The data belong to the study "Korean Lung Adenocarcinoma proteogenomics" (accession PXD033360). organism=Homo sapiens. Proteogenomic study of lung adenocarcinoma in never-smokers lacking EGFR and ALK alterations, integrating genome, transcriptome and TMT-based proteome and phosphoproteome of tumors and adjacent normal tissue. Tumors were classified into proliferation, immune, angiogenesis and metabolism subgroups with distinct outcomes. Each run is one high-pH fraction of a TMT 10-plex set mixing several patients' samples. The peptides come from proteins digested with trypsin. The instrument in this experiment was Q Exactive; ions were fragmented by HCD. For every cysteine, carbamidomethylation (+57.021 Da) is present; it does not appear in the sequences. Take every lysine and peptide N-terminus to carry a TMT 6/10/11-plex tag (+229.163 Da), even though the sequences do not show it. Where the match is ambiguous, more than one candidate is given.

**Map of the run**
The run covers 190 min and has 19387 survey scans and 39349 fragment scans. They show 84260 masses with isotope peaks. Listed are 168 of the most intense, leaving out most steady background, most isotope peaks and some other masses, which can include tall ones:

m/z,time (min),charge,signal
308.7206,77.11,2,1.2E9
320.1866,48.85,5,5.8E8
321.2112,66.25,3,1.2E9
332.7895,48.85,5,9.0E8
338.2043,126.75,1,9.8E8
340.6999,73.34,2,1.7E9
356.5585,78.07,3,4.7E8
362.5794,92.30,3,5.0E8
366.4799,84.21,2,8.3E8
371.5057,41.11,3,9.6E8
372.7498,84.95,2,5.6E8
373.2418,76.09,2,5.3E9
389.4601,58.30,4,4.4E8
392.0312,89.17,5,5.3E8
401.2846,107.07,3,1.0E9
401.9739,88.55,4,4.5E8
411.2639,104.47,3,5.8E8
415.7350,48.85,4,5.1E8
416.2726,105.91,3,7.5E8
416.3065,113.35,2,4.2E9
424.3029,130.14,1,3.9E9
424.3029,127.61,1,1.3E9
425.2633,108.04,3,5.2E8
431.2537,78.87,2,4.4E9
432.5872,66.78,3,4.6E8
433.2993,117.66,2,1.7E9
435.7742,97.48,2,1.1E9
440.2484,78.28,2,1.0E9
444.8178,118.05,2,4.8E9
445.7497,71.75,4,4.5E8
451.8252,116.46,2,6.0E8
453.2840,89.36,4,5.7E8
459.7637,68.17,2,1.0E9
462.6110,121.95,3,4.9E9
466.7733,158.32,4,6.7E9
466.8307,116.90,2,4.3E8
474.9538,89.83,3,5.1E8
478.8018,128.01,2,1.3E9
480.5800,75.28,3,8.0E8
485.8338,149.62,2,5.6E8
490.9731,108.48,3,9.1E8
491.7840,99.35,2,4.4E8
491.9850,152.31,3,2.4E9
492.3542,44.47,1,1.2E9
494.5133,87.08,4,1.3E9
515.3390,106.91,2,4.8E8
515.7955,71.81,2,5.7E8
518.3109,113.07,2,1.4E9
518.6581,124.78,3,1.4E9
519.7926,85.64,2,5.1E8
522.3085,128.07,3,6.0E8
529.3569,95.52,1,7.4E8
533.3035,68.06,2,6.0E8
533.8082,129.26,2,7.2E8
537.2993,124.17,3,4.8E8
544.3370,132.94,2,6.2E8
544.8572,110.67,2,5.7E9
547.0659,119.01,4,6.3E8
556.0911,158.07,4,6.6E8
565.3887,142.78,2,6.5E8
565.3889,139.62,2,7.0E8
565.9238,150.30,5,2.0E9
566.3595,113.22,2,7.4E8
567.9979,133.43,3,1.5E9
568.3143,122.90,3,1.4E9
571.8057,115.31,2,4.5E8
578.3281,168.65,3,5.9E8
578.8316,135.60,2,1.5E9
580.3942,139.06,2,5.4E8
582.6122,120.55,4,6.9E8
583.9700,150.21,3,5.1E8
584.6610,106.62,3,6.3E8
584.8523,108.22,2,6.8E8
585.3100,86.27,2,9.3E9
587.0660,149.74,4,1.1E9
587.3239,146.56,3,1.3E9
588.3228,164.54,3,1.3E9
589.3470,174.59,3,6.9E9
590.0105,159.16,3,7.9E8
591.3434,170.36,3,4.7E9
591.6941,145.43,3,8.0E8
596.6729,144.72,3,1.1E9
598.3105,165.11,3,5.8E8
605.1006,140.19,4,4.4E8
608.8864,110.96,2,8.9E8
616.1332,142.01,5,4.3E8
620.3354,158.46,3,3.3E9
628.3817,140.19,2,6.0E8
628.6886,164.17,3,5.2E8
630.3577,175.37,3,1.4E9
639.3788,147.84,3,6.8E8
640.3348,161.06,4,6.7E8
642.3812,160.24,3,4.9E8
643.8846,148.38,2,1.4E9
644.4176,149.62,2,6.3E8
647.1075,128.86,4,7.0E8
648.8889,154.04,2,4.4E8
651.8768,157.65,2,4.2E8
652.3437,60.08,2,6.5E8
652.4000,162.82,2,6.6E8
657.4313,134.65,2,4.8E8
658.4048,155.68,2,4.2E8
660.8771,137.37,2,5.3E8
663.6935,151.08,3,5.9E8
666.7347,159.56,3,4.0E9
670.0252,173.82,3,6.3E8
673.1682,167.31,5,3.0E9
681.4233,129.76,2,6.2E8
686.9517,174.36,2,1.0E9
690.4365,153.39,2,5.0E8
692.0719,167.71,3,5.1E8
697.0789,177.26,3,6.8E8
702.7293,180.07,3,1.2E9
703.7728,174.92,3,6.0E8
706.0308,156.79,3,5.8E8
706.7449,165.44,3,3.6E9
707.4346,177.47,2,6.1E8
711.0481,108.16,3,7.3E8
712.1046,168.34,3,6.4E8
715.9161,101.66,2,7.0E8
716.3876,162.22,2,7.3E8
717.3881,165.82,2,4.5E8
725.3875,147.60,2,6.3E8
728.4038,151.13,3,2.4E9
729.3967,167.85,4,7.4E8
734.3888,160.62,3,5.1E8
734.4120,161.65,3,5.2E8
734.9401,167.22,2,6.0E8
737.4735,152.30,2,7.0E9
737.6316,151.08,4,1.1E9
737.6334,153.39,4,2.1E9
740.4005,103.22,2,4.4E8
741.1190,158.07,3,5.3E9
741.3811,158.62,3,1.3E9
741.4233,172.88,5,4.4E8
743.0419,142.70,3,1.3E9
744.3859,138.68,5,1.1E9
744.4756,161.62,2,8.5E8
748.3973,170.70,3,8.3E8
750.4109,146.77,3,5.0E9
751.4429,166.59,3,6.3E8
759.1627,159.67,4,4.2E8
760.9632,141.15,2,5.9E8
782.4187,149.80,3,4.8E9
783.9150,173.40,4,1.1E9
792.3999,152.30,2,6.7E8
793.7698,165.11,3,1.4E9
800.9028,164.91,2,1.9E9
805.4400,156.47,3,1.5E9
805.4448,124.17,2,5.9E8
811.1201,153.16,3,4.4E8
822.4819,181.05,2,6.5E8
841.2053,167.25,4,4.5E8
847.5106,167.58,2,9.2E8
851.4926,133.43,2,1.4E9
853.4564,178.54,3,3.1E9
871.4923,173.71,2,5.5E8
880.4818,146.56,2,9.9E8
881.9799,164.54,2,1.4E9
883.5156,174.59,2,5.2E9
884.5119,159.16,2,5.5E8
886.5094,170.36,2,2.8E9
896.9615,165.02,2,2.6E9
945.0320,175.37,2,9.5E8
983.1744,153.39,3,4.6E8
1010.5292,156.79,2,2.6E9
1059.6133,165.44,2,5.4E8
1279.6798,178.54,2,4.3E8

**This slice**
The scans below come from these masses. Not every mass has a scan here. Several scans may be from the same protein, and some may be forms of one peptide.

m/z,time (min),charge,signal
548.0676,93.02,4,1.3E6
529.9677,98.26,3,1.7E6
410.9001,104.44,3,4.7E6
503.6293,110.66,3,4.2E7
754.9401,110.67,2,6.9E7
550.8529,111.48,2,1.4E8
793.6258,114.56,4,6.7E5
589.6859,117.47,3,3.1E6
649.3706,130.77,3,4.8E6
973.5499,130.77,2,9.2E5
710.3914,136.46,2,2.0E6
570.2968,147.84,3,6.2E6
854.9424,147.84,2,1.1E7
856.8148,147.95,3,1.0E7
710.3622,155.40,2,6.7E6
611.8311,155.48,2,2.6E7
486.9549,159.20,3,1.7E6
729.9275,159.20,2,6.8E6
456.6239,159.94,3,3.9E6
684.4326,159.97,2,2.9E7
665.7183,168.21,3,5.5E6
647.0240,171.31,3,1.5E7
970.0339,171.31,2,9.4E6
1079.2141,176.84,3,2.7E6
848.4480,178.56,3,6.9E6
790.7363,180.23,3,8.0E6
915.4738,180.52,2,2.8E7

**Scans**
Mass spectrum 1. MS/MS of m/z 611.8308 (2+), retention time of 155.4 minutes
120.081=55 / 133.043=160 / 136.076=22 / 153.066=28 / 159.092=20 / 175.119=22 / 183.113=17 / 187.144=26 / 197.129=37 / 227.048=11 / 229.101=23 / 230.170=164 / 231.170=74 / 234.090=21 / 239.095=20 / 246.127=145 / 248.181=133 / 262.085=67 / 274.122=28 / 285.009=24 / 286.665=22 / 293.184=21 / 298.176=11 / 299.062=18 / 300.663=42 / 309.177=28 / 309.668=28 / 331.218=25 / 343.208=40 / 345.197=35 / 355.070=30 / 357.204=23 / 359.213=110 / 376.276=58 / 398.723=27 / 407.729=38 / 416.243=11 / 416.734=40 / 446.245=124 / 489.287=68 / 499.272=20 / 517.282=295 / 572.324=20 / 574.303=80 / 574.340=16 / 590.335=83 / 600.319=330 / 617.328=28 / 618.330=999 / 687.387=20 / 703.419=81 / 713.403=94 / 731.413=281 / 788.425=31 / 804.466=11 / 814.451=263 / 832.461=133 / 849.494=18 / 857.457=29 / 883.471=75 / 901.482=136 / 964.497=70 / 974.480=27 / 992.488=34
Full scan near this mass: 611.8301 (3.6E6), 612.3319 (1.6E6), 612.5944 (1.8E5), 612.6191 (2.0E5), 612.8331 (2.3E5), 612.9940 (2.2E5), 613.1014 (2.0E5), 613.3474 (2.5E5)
Fragment annotation: 133.04 = imm. C(cam), 230.17 = cleaved tag, 231.17 = y2+, 234.09 = internal TC-CO, 246.13 = internal CL-CO, 262.09 = internal TC, 274.12 = internal CL, 331.22 = a1+, 359.21 = b1+, 446.25 = b2+, 489.29 = a3+, 499.27 = b3-H2O+, 517.28 = b3+, 590.34 = a4+, 600.32 = b4-H2O+, 618.33 = b4+, 703.42 = a5+, 713.40 = b5-H2O+, 731.41 = b5+, 804.47 = a6+, 814.45 = b6-H2O+, 832.46 = b6+, 964.50 = a7+, 974.48 = b7-H2O+, 992.49 = b7+
Shortlist:
1. ESATITCLV, high

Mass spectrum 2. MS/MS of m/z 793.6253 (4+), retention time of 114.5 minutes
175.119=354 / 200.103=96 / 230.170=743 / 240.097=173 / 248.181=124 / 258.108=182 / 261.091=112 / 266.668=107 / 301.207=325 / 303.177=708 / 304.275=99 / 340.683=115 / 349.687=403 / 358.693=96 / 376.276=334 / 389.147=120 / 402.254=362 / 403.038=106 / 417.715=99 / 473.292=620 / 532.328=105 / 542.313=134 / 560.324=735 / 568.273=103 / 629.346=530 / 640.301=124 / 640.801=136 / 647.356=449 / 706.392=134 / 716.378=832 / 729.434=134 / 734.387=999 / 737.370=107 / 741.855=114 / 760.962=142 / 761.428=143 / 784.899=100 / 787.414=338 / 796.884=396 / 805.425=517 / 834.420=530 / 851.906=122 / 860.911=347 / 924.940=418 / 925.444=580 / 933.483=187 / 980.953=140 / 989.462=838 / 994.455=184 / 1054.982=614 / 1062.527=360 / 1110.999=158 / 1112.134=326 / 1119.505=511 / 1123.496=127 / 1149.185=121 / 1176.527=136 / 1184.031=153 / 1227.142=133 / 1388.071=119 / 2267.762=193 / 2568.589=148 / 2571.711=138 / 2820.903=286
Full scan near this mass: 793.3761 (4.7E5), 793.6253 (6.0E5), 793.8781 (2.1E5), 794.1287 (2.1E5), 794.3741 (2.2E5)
Fragment annotation: 175.12 = y1+, 200.10 = internal AQ, 230.17 = cleaved tag, 240.10 = internal QE-H2O, 258.11 = internal QE, 261.09 = internal EM, 301.21 = b1+, 303.18 = y2+, 389.15 = internal QEM, 402.25 = b2+, 417.72 = y7++, 473.29 = b3+, 532.33 = a4+, 542.31 = b4-H2O+, 560.32 = b4+, 629.35 = b5-H2O+, 640.30 = y10++, 640.80 = y10++ isotope, 647.36 = b5+, 706.39 = a6+, 716.38 = b6-H2O+, 734.39 = b6+, 737.37 = y6+, 787.41 = b7-H2O+, 796.88 = y13++, 805.43 = b7+, 834.42 = y7+, 851.91 = y14-H2O++, 860.91 = y14++, 924.94 = y15++, 925.44 = y15++ isotope, 933.48 = b8+, 980.95 = y16-NH3++, 989.46 = y16++, 994.46 = y8+, 1054.98 = y17++, 1062.53 = b9+, 1111.00 = y18-NH3++, 1119.51 = y18++, 1123.50 = y9+
Shortlist:
1. ATASSSAQEMEQQLAERECPPHAEQR picked at isotope +1, high

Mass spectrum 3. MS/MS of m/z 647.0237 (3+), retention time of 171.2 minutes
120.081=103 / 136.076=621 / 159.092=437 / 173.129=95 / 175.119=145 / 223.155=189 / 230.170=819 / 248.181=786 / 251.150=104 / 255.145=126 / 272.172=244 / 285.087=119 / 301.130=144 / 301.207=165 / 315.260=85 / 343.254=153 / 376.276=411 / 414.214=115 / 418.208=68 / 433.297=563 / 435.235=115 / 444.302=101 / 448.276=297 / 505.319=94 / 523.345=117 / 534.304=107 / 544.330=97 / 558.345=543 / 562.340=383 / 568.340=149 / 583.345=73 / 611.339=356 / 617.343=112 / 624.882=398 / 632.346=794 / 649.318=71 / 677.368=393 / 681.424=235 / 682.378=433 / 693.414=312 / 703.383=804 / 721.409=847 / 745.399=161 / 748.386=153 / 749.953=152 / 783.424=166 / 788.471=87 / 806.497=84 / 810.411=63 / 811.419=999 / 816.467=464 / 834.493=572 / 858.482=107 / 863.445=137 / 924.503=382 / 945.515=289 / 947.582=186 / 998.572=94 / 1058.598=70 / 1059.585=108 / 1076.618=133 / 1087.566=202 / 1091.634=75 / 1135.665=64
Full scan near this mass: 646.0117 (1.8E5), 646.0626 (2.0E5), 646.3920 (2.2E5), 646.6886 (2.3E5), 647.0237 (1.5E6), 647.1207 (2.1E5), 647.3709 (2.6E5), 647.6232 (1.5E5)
Fragment annotation: 136.08 = imm. Y, 159.09 = imm. W, 230.17 = cleaved tag, 315.26 = a1+, 343.25 = b1+, 376.28 = y1+, 433.30 = y2+, 444.30 = b2+, 544.33 = y3-H2O+, 558.35 = b3+, 562.34 = y3+, 677.37 = y4+, 693.41 = a4+, 721.41 = b4+, 748.39 = y10++, 806.50 = a5+, 834.49 = b5+, 863.45 = y5+, 947.58 = b6+, 1059.59 = b7-NH3+, 1076.62 = b7+, 1087.57 = y7-H2O+
Shortlist:
1. ITNYLLEWDEGK, high

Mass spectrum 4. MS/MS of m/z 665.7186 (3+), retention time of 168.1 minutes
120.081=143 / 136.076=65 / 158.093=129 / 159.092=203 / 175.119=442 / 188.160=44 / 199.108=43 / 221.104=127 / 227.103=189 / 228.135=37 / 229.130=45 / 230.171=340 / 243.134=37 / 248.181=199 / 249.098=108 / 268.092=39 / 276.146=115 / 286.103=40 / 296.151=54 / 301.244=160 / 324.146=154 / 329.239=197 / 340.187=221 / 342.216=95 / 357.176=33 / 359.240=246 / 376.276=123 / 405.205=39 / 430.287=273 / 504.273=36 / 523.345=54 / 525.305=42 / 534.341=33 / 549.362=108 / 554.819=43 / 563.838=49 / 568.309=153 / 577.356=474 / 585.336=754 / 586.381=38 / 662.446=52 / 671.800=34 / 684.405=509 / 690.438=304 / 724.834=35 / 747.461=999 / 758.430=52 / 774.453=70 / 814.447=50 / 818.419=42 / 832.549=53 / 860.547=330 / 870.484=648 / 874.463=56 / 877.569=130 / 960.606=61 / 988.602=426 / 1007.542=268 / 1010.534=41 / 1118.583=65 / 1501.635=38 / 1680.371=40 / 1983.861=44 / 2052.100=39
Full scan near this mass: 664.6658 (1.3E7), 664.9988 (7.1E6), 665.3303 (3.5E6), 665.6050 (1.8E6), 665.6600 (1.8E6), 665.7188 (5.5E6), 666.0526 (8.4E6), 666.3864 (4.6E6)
Fragment annotation: 120.08 = imm. F, 158.09 = y1-NH3+, 159.09 = imm. W, 175.12 = y1+, 199.11 = internal PE-CO, 227.10 = internal PE, 229.13 = y2-NH3+, 230.17 = cleaved tag, 243.13 = internal EL, 296.15 = internal HW-CO, 301.24 = a1+, 324.15 = internal HW, 329.24 = b1+, 340.19 = internal PEL, 342.22 = y3-NH3+, 359.24 = y3+, 430.29 = b2+, 504.27 = y8++, 549.36 = a3+, 554.82 = b8-NH3++, 568.31 = y9++, 577.36 = b3+, 585.34 = y5+, 662.45 = a4+, 684.41 = y6+, 690.44 = b4+, 747.46 = b5+, 832.55 = a6+, 860.55 = b6+, 870.48 = y7+, 960.61 = a7+, 988.60 = b7+, 1007.54 = y8+, 1118.58 = y9-NH3+
Shortlist:
1. VTFLGLQHWVPELAR, high

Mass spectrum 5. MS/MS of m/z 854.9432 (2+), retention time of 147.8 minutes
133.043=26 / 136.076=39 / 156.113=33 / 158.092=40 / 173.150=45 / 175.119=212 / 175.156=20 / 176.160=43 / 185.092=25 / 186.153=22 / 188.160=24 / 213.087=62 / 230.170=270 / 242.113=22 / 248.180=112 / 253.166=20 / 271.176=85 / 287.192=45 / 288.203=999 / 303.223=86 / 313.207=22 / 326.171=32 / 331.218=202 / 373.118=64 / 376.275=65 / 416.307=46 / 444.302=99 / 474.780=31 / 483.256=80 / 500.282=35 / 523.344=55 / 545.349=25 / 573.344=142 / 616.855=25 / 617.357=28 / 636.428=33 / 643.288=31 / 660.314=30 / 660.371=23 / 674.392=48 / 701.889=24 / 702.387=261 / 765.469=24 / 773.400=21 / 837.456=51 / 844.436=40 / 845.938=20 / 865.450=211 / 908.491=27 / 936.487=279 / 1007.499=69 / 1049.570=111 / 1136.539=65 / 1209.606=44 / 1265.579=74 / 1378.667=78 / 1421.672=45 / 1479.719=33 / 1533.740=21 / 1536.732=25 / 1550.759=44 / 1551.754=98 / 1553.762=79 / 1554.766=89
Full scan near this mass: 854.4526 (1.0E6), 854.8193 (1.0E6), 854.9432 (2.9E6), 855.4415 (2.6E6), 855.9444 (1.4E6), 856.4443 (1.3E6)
Fragment annotation: 133.04 = imm. C(cam), 136.08 = imm. Y, 158.09 = y1-NH3+, 175.12 = y1+, 185.09 = internal PD-CO, 213.09 = internal PD, 230.17 = cleaved tag, 271.18 = y2-NH3+, 288.20 = y2+, 303.22 = a1+, 326.17 = internal PDL, 331.22 = b1+, 373.12 = internal CPD, 416.31 = a2+, 444.30 = b2+, 483.26 = y4-NH3+, 500.28 = y4+, 545.35 = a3+, 573.34 = b3+, 643.29 = y5-NH3+, 660.31 = y5+, 674.39 = a4+, 702.39 = b4+, 773.40 = y6+, 837.46 = a5+, 844.44 = y7+, 845.94 = p-H2O++, 865.45 = b5+, 908.49 = a6+, 936.49 = b6+, 1007.50 = y8+, 1049.57 = b7+, 1136.54 = y9+, 1209.61 = b8+, 1265.58 = y10+, 1378.67 = y11+, 1421.67 = b10+
Shortlist:
1. TIEEYAICPDLR, high

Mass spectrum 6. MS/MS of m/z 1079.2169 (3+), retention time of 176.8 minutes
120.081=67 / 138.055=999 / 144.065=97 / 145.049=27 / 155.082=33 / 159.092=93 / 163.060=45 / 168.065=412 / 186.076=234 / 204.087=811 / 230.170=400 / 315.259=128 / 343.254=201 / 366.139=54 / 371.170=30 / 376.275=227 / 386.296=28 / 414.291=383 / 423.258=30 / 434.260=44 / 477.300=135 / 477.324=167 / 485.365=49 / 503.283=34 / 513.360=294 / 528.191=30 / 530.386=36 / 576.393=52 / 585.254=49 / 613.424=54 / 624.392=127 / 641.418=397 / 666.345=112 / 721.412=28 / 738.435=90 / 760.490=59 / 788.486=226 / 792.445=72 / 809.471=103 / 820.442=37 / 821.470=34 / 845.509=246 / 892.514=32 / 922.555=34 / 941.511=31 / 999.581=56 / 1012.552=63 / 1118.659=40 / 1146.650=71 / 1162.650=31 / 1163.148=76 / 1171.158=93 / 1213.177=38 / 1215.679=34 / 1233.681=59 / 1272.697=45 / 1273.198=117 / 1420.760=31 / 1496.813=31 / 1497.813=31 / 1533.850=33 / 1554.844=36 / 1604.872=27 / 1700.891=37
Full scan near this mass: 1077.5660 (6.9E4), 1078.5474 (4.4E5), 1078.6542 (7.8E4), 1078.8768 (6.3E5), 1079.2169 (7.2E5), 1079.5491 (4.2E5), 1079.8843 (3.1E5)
Fragment annotation: 120.08 = imm. F, 138.06 = HexNAc fragment, 144.07 = HexNAc fragment, 155.08 = internal GP, 159.09 = imm. W, 168.07 = HexNAc-2H2O, 186.08 = HexNAc-H2O, 204.09 = HexNAc, 230.17 = cleaved tag, 315.26 = a1+, 343.25 = b1+, 366.14 = HexHexNAc, 376.28 = y1+, 386.30 = a2+, 414.29 = b2+, 477.32 = y2+, 485.37 = a3+, 513.36 = b3+, 528.19 = Hex2HexNAc, 613.42 = a4+, 624.39 = y3+, 641.42 = b4+, 721.41 = y4-NH3+, 738.44 = y4+, 760.49 = a5+, 788.49 = b5+, 792.45 = y5-NH3+, 809.47 = y5+, 845.51 = b6+, 922.56 = y6+, 999.58 = b8+, 1118.66 = a9+, 1146.65 = b9+, 1171.16 = Y0++, 1215.68 = b10-H2O+, 1233.68 = b10+, 1272.70 = Y1++, 1273.20 = Y1++ isotope, 1496.81 = y11+, 1497.81 = y11+ isotope, 1700.89 = y13+
Shortlist:
1. IAVQFGPGFSWIAN[Glycan:HexNAc2Hex3]FTK picked at isotope +2, fairly high

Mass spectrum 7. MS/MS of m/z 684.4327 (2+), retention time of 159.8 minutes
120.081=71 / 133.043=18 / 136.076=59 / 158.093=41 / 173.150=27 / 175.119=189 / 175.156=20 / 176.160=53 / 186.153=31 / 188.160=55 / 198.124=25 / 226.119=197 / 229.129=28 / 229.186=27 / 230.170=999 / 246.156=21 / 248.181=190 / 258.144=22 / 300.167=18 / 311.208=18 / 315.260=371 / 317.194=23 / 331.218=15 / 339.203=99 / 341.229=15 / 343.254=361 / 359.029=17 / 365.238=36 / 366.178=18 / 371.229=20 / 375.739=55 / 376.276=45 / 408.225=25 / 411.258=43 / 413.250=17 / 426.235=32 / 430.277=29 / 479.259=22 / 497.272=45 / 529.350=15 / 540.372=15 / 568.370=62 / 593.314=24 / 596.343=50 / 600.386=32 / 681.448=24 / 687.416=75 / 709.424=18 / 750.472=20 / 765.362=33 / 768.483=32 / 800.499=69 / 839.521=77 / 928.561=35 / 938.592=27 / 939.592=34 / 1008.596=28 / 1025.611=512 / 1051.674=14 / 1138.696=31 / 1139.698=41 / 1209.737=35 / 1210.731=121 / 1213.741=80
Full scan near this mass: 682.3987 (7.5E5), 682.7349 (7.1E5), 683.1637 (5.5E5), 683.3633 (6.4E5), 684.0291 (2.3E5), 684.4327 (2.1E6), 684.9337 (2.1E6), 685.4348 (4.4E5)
Fragment annotation: 158.09 = y1-NH3+, 175.12 = y1+, 198.12 = internal PQ-CO, 226.12 = internal PQ, 229.13 = y2-NH3+, 230.17 = cleaved tag, 246.16 = y2+, 258.14 = internal SAV, 300.17 = y3-NH3+, 315.26 = a1+, 317.19 = y3+, 339.20 = internal PQI, 343.25 = b1+, 371.23 = internal ISAV, 413.25 = y4-NH3+, 426.24 = internal PQIS, 430.28 = y4+, 497.27 = internal PQISA, 529.35 = y5+, 540.37 = a3+, 568.37 = b3+, 596.34 = internal PQISAV, 600.39 = y6+, 681.45 = b4+, 687.42 = y7+, 750.47 = b5-H2O+, 768.48 = b5+, 800.50 = y8+, 839.52 = b6+, 928.56 = y9+, 938.59 = b7+, 1008.60 = y10-NH3+, 1025.61 = y10+, 1051.67 = b8+
Shortlist:
1. LPQISAVLAAR, high

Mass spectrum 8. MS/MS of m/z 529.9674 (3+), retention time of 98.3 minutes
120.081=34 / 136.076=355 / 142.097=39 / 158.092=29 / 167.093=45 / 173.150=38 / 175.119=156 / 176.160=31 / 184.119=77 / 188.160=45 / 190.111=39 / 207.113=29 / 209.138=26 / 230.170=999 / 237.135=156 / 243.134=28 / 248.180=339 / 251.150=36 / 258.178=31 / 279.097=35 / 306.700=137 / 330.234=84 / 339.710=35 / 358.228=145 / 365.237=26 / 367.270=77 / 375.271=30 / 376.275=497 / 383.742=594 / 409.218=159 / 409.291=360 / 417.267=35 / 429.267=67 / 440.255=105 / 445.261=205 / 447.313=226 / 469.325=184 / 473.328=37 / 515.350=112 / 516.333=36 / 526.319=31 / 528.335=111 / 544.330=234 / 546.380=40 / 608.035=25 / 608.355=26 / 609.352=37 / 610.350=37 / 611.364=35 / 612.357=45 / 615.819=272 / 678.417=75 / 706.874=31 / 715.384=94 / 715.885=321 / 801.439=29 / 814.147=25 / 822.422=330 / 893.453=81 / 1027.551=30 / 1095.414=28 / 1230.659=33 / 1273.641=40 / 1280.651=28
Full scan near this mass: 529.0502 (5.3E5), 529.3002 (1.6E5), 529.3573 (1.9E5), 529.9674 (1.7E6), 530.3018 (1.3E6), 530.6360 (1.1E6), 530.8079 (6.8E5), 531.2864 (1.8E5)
Fragment annotation: 136.08 = imm. Y, 230.17 = cleaved tag, 258.18 = y2-NH3++, 330.23 = a1+, 339.71 = y3-NH3++, 358.23 = b1+, 376.28 = y1+, 383.74 = y4++, 417.27 = a2+, 445.26 = b2+, 515.35 = y2-NH3+, 516.33 = a3+, 526.32 = b3-H2O+, 544.33 = b3+, 678.42 = y3-NH3+, 822.42 = b5+, 893.45 = b6+, 1027.55 = y6-NH3+, 1230.66 = y8+
Shortlist:
1. QSVYDAYRK, medium

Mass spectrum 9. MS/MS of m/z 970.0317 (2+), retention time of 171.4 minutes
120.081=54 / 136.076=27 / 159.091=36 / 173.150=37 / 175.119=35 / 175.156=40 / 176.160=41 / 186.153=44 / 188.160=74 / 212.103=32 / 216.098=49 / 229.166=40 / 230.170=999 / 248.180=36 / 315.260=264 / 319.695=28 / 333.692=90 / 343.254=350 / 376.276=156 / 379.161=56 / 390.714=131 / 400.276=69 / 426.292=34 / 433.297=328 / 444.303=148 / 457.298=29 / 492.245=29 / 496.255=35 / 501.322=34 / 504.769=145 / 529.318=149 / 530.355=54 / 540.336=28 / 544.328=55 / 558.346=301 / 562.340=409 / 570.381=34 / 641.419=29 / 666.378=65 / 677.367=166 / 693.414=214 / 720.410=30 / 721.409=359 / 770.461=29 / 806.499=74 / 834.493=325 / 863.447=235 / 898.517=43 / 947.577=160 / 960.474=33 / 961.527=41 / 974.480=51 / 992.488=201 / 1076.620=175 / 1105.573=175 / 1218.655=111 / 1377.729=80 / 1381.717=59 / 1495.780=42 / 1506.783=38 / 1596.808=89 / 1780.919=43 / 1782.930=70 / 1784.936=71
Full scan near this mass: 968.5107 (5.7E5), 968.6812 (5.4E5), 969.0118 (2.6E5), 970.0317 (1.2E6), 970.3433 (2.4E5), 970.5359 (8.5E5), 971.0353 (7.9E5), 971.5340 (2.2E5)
The same neutral mass as scan 3, at another charge and at about the same time. Shared peaks include that scan's b5+, b6+, b7+, y1+, y2+, y3+, y4+ and y5+.
Fragment annotation: 136.08 = imm. Y, 159.09 = imm. W, 216.10 = internal TN, 230.17 = cleaved tag, 315.26 = a1+, 343.25 = b1+, 376.28 = y1+, 379.16 = internal TNY, 426.29 = b2-H2O+, 433.30 = y2+, 444.30 = b2+, 492.25 = internal TNYL, 530.36 = a3+, 540.34 = b3-H2O+, 544.33 = y3-H2O+, 558.35 = b3+, 562.34 = y3+, 677.37 = y4+, 693.41 = a4+, 721.41 = b4+, 806.50 = a5+, 834.49 = b5+, 863.45 = y5+, 947.58 = b6+, 961.53 = p-NH3++, 974.48 = y6-H2O+, 992.49 = y6+, 1076.62 = b7+, 1105.57 = y7+, 1218.66 = y8+, 1377.73 = b9+, 1381.72 = y9+, 1596.81 = y11+
Shortlist:
1. ITNYLLEWDEGK, high

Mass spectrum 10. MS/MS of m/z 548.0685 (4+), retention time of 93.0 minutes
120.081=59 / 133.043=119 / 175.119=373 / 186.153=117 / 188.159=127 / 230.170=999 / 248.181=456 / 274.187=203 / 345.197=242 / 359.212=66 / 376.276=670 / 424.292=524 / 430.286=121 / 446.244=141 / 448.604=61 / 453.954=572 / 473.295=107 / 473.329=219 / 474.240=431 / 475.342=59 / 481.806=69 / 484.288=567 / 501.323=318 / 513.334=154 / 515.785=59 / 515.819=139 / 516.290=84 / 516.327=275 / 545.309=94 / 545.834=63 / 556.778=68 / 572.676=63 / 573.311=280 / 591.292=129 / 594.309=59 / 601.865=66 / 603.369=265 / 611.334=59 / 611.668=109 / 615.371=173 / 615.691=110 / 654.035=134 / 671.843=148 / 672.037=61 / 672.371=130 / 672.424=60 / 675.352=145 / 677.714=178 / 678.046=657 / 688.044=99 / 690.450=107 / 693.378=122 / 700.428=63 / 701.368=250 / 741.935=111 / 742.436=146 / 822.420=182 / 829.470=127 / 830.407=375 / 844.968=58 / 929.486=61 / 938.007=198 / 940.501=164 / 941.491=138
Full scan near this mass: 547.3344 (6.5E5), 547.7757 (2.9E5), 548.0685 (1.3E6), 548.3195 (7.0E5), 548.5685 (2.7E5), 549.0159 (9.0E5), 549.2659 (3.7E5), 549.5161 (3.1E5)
Fragment annotation: 230.17 = cleaved tag, 345.20 = b1+, 376.28 = y1+, 424.29 = y3++, 446.24 = a2+, 453.95 = y7+++, 473.30 = y4-NH3++, 474.24 = b2+, 481.81 = y4++, 545.31 = a3+, 545.83 = y5++, 572.68 = y10+++, 573.31 = b3+, 615.37 = y6-NH3++, 615.69 = y11+++, 671.84 = b9++, 701.37 = b4+, 830.41 = b5+
Shortlist:
1. DEVQELRQDNKK, high

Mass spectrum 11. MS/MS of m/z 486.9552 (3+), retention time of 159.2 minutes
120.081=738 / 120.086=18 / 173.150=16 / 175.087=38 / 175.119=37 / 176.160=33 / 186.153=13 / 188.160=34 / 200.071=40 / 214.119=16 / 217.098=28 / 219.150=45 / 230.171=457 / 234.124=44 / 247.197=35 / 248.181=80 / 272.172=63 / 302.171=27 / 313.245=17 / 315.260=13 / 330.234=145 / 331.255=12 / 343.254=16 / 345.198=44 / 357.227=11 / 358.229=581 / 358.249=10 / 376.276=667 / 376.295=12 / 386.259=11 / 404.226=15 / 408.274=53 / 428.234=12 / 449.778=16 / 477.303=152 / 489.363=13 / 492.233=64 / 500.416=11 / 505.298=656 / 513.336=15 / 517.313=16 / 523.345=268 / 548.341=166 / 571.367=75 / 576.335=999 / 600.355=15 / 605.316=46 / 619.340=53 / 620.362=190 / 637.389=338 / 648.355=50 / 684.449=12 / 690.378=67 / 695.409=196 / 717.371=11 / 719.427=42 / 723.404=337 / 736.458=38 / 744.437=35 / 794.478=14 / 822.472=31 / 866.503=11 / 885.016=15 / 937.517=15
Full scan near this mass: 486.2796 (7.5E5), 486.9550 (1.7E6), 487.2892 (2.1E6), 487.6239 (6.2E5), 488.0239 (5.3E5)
Fragment annotation: 120.08 = imm. F, 214.12 = internal VN, 230.17 = cleaved tag, 330.23 = a1+, 358.23 = b1+, 376.28 = y1+, 477.30 = a2+, 505.30 = b2+, 523.35 = y2+, 548.34 = a3+, 576.34 = b3+, 620.36 = y3-NH3+, 637.39 = y3+, 695.41 = a4+, 719.43 = y4-NH3+, 723.40 = b4+, 736.46 = y4+, 794.48 = a5+, 822.47 = b5+, 866.50 = y5-NH3+
Shortlist:
1. QFAFVNFK, high

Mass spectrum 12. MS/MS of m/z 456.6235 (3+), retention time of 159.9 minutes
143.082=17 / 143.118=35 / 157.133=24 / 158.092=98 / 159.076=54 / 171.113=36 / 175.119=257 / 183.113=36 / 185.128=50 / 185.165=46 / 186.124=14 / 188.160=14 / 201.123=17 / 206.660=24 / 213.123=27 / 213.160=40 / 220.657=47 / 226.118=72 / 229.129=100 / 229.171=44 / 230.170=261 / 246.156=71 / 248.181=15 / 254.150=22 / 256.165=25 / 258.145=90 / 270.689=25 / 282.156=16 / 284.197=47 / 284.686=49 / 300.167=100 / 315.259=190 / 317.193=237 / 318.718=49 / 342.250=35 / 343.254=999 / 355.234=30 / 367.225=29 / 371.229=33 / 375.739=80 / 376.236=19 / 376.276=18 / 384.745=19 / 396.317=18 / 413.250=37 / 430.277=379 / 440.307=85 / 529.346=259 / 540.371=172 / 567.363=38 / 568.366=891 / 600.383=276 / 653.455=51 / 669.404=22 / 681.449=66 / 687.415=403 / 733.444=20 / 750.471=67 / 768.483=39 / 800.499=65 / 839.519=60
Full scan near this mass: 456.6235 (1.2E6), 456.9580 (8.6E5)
Same neutral mass as scan 7, at another charge and at about the same time. Recurring here: that scan's y1+, y2+, y3+, y4+, y5+, y6+, y7+ and y8+.
Fragment annotation: 143.08 = internal AA, 143.12 = internal AV-CO, 157.13 = internal LA-CO, 158.09 = y1-NH3+, 159.08 = internal SA, 171.11 = internal AV, 175.12 = y1+, 183.11 = internal IS-H2O, 185.13 = internal LA, 185.17 = internal VL-CO, 201.12 = internal IS, 213.16 = internal VL, 226.12 = internal PQ, 229.13 = y2-NH3+, 230.17 = cleaved tag, 246.16 = y2+, 256.17 = internal LAA, 258.15 = internal SAV, 284.20 = internal AVL, 300.17 = y3-NH3+, 315.26 = a1+, 317.19 = y3+, 343.25 = b1+, 355.23 = internal AVLA, 371.23 = internal ISAV, 413.25 = y4-NH3+, 430.28 = y4+, 440.31 = b2+, 529.35 = y5+, 540.37 = a3+, 568.37 = b3+, 600.38 = y6+, 653.46 = a4+, 669.40 = y7-H2O+, 681.45 = b4+, 687.42 = y7+, 750.47 = b5-H2O+, 768.48 = b5+, 800.50 = y8+, 839.52 = b6+
Shortlist:
1. LPQISAVLAAR, high

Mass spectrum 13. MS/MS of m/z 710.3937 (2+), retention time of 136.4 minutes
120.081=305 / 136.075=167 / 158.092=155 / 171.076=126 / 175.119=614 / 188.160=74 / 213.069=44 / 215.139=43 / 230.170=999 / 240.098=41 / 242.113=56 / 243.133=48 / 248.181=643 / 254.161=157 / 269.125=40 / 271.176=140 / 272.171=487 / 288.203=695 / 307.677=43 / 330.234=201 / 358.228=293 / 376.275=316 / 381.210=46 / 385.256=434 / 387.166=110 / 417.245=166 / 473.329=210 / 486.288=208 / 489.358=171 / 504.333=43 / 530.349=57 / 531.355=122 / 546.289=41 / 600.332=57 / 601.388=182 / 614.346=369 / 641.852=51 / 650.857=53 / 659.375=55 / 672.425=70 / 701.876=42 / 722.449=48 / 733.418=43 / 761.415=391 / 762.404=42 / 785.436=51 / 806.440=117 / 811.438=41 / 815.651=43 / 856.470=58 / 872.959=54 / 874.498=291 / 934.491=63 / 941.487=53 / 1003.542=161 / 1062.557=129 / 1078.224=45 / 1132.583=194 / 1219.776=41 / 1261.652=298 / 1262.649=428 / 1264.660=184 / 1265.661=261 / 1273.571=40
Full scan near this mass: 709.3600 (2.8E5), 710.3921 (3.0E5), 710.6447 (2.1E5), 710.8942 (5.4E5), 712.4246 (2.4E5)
Fragment annotation: 120.08 = imm. F, 158.09 = y1-NH3+, 175.12 = y1+, 215.14 = internal LE-CO, 230.17 = cleaved tag, 243.13 = internal LE, 271.18 = y2-NH3+, 288.20 = y2+, 330.23 = a1+, 358.23 = b1+, 417.25 = y3+, 486.29 = b2+, 546.29 = y4+, 614.35 = b3+, 659.38 = y5+, 701.88 = p-NH3++, 733.42 = a4+, 761.42 = b4+, 806.44 = y6+, 874.50 = b5+, 934.49 = y7+, 1003.54 = b6+, 1062.56 = y8+, 1132.58 = b7+
Shortlist:
1. QQQFLEELR, high

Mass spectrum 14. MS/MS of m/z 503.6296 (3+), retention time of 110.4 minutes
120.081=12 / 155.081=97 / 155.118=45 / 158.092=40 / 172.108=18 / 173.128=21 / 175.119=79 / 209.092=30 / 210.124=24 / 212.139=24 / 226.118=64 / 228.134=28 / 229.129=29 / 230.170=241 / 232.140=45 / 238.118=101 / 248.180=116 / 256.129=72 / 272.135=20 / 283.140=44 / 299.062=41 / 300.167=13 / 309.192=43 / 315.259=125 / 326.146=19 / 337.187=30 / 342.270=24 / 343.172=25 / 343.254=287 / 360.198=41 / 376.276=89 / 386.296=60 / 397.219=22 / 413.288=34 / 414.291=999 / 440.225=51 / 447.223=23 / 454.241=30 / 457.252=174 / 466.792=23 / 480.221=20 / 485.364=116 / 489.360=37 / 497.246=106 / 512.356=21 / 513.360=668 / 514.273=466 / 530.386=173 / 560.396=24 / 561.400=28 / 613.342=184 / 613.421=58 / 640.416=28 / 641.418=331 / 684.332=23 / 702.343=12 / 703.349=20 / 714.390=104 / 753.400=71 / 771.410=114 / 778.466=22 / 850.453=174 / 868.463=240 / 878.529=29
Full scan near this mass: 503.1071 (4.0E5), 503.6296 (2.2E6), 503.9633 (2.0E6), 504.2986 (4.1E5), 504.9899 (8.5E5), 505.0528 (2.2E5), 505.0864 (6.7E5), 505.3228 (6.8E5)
Fragment annotation: 155.08 = internal PG, 158.09 = y1-NH3+, 175.12 = y1+, 226.12 = internal QP, 228.13 = internal VQ, 229.13 = y4++, 230.17 = cleaved tag, 232.14 = y2+, 238.12 = internal PGT-H2O, 256.13 = internal PGT, 283.14 = internal QPG, 315.26 = a1+, 343.17 = y3-NH3+, 343.25 = b1+, 360.20 = y3+, 386.30 = a2+, 414.29 = b2+, 440.23 = y4-NH3+, 457.25 = y4+, 485.36 = a3+, 497.25 = y5-NH3+, 513.36 = b3+, 514.27 = y5+, 613.34 = y6+, 613.42 = a4+, 641.42 = b4+, 714.39 = y7+, 753.40 = y8-H2O+, 771.41 = y8+, 778.47 = b6-NH3+, 850.45 = y9-H2O+, 868.46 = y9+, 878.53 = b7-H2O+
Shortlist:
1. IAVQPGTVGPQGR, high

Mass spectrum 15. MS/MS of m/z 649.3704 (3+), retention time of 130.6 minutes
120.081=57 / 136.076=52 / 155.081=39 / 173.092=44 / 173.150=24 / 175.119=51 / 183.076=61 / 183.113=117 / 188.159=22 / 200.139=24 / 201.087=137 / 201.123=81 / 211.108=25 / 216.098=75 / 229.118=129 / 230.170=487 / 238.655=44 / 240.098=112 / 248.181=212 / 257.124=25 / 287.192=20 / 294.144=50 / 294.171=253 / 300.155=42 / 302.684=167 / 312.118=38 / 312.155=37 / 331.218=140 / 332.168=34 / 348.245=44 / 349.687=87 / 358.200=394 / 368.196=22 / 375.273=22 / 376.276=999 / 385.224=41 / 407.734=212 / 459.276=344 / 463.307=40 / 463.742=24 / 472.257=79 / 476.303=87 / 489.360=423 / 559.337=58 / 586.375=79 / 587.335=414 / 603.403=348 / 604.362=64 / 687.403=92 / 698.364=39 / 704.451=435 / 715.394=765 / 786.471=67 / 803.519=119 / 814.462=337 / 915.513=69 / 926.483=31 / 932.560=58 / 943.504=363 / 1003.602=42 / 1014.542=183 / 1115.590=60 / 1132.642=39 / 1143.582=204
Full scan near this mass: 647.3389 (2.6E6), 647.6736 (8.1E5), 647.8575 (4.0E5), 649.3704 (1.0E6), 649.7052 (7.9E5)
Fragment annotation: 173.09 = internal EA-CO, 183.08 = internal EA-H2O, 183.11 = internal VT-H2O, 201.09 = internal EA, 201.12 = internal VT, 211.11 = internal VE-H2O, 216.10 = internal TN, 229.12 = internal VE, 230.17 = cleaved tag, 257.12 = internal QQ, 300.16 = internal VEA, 331.22 = b1+, 376.28 = y1+, 459.28 = b2+, 489.36 = y2+, 559.34 = a3+, 586.38 = y3-NH3+, 587.34 = b3+, 603.40 = y3+, 687.40 = a4+, 698.36 = b4-NH3+, 704.45 = y4+, 715.39 = b4+, 786.47 = a5+, 803.52 = y5+, 814.46 = b5+, 915.51 = a6+, 926.48 = b6-NH3+, 932.56 = y6+, 943.50 = b6+, 1003.60 = y7+, 1014.54 = b7+, 1115.59 = a8+, 1132.64 = y8+, 1143.58 = b8+
Shortlist:
1. TQQQVEAEVTNIK, high

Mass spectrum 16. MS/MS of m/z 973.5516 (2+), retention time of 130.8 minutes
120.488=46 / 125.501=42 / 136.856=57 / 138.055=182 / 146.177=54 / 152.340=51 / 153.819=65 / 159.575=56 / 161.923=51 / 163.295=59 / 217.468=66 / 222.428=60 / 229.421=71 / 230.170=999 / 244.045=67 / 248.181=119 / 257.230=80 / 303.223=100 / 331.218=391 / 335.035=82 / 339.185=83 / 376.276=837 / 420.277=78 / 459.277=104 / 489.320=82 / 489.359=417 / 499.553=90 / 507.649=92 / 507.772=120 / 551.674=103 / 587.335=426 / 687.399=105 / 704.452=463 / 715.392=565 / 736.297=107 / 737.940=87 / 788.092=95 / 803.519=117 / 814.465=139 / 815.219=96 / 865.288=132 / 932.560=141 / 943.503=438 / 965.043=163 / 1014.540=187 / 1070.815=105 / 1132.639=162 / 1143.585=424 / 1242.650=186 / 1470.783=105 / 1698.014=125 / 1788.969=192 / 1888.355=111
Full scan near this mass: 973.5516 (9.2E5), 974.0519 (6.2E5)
Same neutral mass as scan 15, in a different charge state and at about the same time. Shared peaks include that scan's b7+, b8+, y1+, y2+, y4+, y5+, y6+ and y8+.
Fragment annotation: 230.17 = cleaved tag, 303.22 = a1+, 331.22 = b1+, 376.28 = y1+, 459.28 = b2+, 489.36 = y2+, 587.34 = b3+, 687.40 = a4+, 704.45 = y4+, 715.39 = b4+, 803.52 = y5+, 814.47 = b5+, 932.56 = y6+, 943.50 = b6+, 965.04 = p-NH3++, 1014.54 = b7+, 1132.64 = y8+, 1143.59 = b8+, 1242.65 = b9+
Shortlist:
1. TQQQVEAEVTNIK, high

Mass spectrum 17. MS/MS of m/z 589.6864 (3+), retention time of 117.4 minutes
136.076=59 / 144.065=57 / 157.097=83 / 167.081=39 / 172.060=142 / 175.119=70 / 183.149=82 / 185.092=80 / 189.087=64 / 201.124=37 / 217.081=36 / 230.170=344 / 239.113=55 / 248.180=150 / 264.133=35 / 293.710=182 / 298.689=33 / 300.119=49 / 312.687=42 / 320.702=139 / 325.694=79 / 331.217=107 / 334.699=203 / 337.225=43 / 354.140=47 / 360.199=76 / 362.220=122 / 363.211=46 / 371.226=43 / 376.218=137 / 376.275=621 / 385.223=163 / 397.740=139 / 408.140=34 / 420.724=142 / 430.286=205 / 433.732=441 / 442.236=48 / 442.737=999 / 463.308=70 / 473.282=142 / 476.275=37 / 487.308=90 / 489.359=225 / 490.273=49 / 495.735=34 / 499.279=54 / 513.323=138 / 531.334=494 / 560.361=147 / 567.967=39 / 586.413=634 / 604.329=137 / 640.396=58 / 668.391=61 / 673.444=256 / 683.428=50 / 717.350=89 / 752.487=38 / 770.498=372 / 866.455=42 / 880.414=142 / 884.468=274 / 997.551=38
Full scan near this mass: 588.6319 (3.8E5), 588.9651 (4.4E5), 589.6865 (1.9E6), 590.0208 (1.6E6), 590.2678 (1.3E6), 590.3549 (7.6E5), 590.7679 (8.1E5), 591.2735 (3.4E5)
Fragment annotation: 157.10 = internal PS-CO, 167.08 = internal PS-H2O, 185.09 = internal PS, 189.09 = internal TD-CO, 201.12 = internal VT, 217.08 = internal TD, 230.17 = cleaved tag, 239.11 = internal TH, 293.71 = y3++, 325.69 = b4-H2O++, 331.22 = b1+, 334.70 = b4++, 337.23 = y4++, 354.14 = internal HTD, 376.22 = b5-H2O++, 376.28 = y1+, 385.22 = b5++, 430.29 = b2+, 433.73 = b6-H2O++, 442.74 = b6++, 489.36 = y2+, 490.27 = b7-H2O++, 499.28 = b7++, 513.32 = b3-H2O+, 531.33 = b3+, 586.41 = y3+, 640.40 = a4+, 668.39 = b4+, 673.44 = y4+, 752.49 = y5-H2O+, 770.50 = y5+, 866.46 = b6-H2O+, 884.47 = b6+, 997.55 = b7+
Shortlist:
1. TVTHTDLPSPLK, high

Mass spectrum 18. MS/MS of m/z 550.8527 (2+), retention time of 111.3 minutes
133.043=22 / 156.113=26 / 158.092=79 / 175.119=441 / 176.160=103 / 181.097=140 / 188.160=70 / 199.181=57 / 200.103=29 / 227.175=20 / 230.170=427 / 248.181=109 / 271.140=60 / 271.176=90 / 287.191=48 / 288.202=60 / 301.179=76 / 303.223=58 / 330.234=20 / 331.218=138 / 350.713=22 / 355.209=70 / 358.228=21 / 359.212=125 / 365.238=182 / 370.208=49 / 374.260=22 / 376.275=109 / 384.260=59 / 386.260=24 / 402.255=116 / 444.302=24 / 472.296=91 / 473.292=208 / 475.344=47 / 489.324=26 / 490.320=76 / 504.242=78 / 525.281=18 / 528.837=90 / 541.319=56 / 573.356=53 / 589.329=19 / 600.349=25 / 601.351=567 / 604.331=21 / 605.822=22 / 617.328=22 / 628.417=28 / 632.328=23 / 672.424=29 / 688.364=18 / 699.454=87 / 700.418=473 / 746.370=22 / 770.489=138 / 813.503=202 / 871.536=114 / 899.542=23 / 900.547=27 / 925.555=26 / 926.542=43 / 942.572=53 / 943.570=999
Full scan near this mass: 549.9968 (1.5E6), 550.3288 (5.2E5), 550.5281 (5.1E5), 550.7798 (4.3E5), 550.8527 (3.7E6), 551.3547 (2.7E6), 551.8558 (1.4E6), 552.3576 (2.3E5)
Fragment annotation: 158.09 = y1-NH3+, 175.12 = y1+, 199.18 = internal LI-CO, 200.10 = internal AQ, 227.18 = internal LI, 230.17 = cleaved tag, 271.14 = internal AAQ, 271.18 = y2-NH3+, 288.20 = y2+, 303.22 = a1+, 331.22 = b1+, 370.21 = internal AAQV, 374.26 = a2+, 384.26 = y3-NH3+, 402.26 = b2+, 473.29 = b3+, 573.36 = a4+, 601.35 = b4+, 628.42 = y5+, 672.42 = a5+, 699.45 = y6+, 700.42 = b5+, 770.49 = y7+, 813.50 = b6+
Shortlist:
1. TAAQVLIR, high

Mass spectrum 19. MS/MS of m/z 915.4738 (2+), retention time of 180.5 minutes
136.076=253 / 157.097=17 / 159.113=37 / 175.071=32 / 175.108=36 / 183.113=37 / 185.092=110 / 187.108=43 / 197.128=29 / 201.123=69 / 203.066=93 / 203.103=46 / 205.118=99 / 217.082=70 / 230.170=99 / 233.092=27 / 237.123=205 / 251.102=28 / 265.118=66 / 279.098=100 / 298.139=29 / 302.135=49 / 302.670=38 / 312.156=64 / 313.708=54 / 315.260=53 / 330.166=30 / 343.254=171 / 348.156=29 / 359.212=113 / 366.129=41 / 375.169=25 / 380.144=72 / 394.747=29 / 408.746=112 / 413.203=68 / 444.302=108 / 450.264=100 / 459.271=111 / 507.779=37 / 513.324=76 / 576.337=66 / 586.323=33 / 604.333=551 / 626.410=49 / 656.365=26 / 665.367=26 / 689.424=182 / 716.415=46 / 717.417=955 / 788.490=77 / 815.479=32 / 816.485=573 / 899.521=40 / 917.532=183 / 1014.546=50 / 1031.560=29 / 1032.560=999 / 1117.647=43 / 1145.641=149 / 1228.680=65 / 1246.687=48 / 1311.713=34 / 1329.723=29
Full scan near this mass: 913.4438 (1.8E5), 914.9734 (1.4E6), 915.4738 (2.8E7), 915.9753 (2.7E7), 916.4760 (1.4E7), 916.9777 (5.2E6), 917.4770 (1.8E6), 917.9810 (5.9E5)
Fragment annotation: 136.08 = imm. Y, 175.07 = internal DS-CO, 175.11 = internal TT-CO, 183.11 = internal VT-H2O, 185.09 = internal TT-H2O, 187.11 = y2-H2O+, 201.12 = internal VT, 203.07 = internal DS, 203.10 = internal TT, 205.12 = y2+, 217.08 = internal TD, 230.17 = cleaved tag, 237.12 = internal TY-CO, 251.10 = internal YD-CO, 265.12 = internal TY, 279.10 = internal YD, 302.14 = y3-H2O+, 312.16 = internal TDL-H2O, 315.26 = a1+, 330.17 = internal TDL, 343.25 = b1+, 366.13 = internal YDS, 375.17 = internal TCL, 380.14 = internal TYD, 444.30 = b2+, 576.34 = a3+, 586.32 = b3-H2O+, 604.33 = b3+, 689.42 = a4+, 717.42 = b4+, 788.49 = a5+, 816.49 = b5+, 899.52 = b6-H2O+, 917.53 = b6+, 1014.55 = b7-H2O+, 1032.56 = b7+, 1117.65 = a8+, 1145.64 = b8+, 1228.68 = b9-H2O+, 1246.69 = b9+, 1329.72 = b10-H2O+
Shortlist:
1. LTCLVTDLTTYDSV, high

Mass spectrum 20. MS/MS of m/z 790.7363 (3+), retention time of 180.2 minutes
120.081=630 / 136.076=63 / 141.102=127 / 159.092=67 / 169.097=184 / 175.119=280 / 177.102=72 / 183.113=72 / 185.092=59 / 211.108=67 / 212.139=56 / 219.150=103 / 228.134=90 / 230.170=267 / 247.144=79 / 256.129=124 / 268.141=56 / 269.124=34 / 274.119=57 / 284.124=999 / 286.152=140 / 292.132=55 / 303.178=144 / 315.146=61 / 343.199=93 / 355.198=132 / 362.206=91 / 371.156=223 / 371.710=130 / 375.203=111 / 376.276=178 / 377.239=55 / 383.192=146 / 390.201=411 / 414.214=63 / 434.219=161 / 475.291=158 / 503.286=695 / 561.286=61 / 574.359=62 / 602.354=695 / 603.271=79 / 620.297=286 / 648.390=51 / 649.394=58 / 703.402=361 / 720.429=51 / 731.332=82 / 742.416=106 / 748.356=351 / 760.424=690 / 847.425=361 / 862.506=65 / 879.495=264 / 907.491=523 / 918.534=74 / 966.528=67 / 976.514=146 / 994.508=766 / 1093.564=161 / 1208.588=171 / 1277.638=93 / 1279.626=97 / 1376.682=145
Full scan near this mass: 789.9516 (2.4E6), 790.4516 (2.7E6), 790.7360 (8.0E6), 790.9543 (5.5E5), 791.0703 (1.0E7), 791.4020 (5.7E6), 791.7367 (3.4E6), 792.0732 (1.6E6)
Fragment annotation: 120.08 = imm. F, 141.10 = internal PA-CO, 159.09 = imm. W, 169.10 = internal PA, 175.12 = y1+, 185.09 = internal SP, 219.15 = internal VF-CO, 228.13 = internal VQ, 230.17 = cleaved tag, 247.14 = internal VF, 256.13 = internal SPA, 274.12 = internal GFS-H2O, 284.12 = internal PAD, 286.15 = y2-NH3+, 292.13 = internal GFS, 303.18 = y2+, 315.15 = internal QW, 362.21 = a1+, 371.16 = internal SPAD, 375.20 = internal FVQ, 383.19 = internal PADV, 390.20 = b1+, 414.21 = internal VQW, 434.22 = y3+, 475.29 = a2+, 503.29 = b2+, 561.29 = internal FVQW, 574.36 = a3+, 602.35 = b3+, 603.27 = y4-NH3+, 620.30 = y4+, 703.40 = b4+, 731.33 = y5-NH3+, 742.42 = b5-H2O+, 748.36 = y5+, 760.42 = b5+, 847.43 = y6+, 879.50 = a6+, 907.49 = b6+, 976.51 = b7-H2O+, 1093.56 = y8+, 1208.59 = y9+, 1277.64 = b10+, 1279.63 = y10+
Shortlist:
1. CLVTGFSPADVFVQWMQR, high

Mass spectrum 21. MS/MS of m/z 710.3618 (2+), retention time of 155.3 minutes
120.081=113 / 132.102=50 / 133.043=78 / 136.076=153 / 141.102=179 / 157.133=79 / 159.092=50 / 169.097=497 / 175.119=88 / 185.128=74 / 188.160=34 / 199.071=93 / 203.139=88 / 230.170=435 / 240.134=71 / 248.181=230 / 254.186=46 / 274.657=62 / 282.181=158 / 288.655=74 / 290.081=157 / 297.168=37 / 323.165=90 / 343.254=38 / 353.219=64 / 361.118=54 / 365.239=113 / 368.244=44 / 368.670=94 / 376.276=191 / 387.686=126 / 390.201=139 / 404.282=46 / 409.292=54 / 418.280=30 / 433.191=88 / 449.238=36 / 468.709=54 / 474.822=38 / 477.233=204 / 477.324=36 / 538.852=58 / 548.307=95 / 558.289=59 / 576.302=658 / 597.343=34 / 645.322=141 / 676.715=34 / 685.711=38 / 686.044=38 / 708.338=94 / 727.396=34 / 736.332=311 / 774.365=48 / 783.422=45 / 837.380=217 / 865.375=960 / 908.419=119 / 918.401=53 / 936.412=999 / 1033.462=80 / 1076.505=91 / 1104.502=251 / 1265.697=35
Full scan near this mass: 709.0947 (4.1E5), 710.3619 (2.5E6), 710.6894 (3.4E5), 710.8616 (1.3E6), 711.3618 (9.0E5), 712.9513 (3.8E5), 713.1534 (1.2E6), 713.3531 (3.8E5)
Fragment annotation: 132.10 = y1+, 133.04 = imm. C(cam), 141.10 = internal AP-CO, 169.10 = internal AP, 185.13 = y2-H2O+, 203.14 = y2+, 230.17 = cleaved tag, 240.13 = internal APA, 282.18 = internal PAI, 290.08 = internal CE, 353.22 = internal APAI, 361.12 = internal CEA, 390.20 = b1+, 449.24 = a2+, 477.23 = b2+, 548.31 = a3+, 558.29 = b3-H2O+, 576.30 = b3+, 708.34 = a4+, 736.33 = b4+, 837.38 = a5+, 865.38 = b5+, 908.42 = a6+, 918.40 = b6-H2O+, 936.41 = b6+, 1033.46 = b7+, 1076.51 = a8+, 1104.50 = b8+
Shortlist:
1. CSVCEAPAIAI, high

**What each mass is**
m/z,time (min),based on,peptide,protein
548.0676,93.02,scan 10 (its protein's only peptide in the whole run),DEVQELRQDNKK,ARHGEF7 (or a close relative) (rests on one peptide)
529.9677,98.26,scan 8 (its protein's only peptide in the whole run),QSVYDAYRK (uncertain),"RFX5, if the peptide is right (rests on one peptide)"
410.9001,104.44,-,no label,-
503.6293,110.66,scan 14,IAVQPGTVGPQGR,COL4A2
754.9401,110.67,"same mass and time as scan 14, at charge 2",IAVQPGTVGPQGR,COL4A2
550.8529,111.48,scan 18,TAAQVLIR,AKR1B10
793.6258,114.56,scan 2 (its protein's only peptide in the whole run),ATASSSAQEMEQQLAERECPPHAEQR picked at isotope +1,COPS7B (rests on one peptide)
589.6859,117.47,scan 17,TVTHTDLPSPLK,IGHM (or a close relative)
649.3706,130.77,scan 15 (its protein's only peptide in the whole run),TQQQVEAEVTNIK,COPS7B (rests on one peptide)
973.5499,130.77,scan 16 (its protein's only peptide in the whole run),TQQQVEAEVTNIK,COPS7B (rests on one peptide)
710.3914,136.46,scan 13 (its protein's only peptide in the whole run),QQQFLEELR,ANO9 (rests on one peptide)
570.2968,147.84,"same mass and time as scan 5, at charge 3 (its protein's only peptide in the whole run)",TIEEYAICPDLR,PGM5 (rests on one peptide)
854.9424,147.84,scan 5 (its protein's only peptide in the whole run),TIEEYAICPDLR,PGM5 (rests on one peptide)
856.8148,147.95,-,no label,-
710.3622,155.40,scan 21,CSVCEAPAIAI,COL4A2
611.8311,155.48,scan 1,ESATITCLV,IGHM (or a close relative)
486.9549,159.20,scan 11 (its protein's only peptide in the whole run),QFAFVNFK,RBM7 (rests on one peptide)
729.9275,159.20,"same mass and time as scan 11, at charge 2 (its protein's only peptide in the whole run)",QFAFVNFK,RBM7 (rests on one peptide)
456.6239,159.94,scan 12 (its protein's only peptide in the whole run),LPQISAVLAAR,SLC66A3 (rests on one peptide)
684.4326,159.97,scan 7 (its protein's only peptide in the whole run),LPQISAVLAAR,SLC66A3 (rests on one peptide)
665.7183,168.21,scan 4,VTFLGLQHWVPELAR,MFGE8
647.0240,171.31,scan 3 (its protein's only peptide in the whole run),ITNYLLEWDEGK,FNDC3B (rests on one peptide)
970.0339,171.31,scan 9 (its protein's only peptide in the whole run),ITNYLLEWDEGK,FNDC3B (rests on one peptide)
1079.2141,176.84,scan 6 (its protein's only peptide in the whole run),IAVQFGPGFSWIAN[Glycan:HexNAc2Hex3]FTK picked at isotope +2,LAMP2 (rests on one peptide)
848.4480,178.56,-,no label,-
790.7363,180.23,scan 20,CLVTGFSPADVFVQWMQR,IGHM (or a close relative)
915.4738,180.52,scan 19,LTCLVTDLTTYDSV,IGHM (or a close relative)

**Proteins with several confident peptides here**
- Scans 1, 17, 19 and 20: 4 peptides of Immunoglobulin heavy constant mu (IGHM, P01871). These scans cover residues 242-255, 304-315 and 345-368 of its 474 residues. Each could also come from a close relative.
- Scans 2, 15 and 16: 2 peptides of COP9 signalosome complex subunit 7b (COPS7B, Q9H9Q2). These scans cover residues 205-217 and 222-247 of its 264 residues.
- Scans 14 and 21: 2 peptides of Collagen alpha-2(IV) chain (COL4A2, P08572). These scans cover residues 1397-1409 and 1590-1600 of its 1712 residues.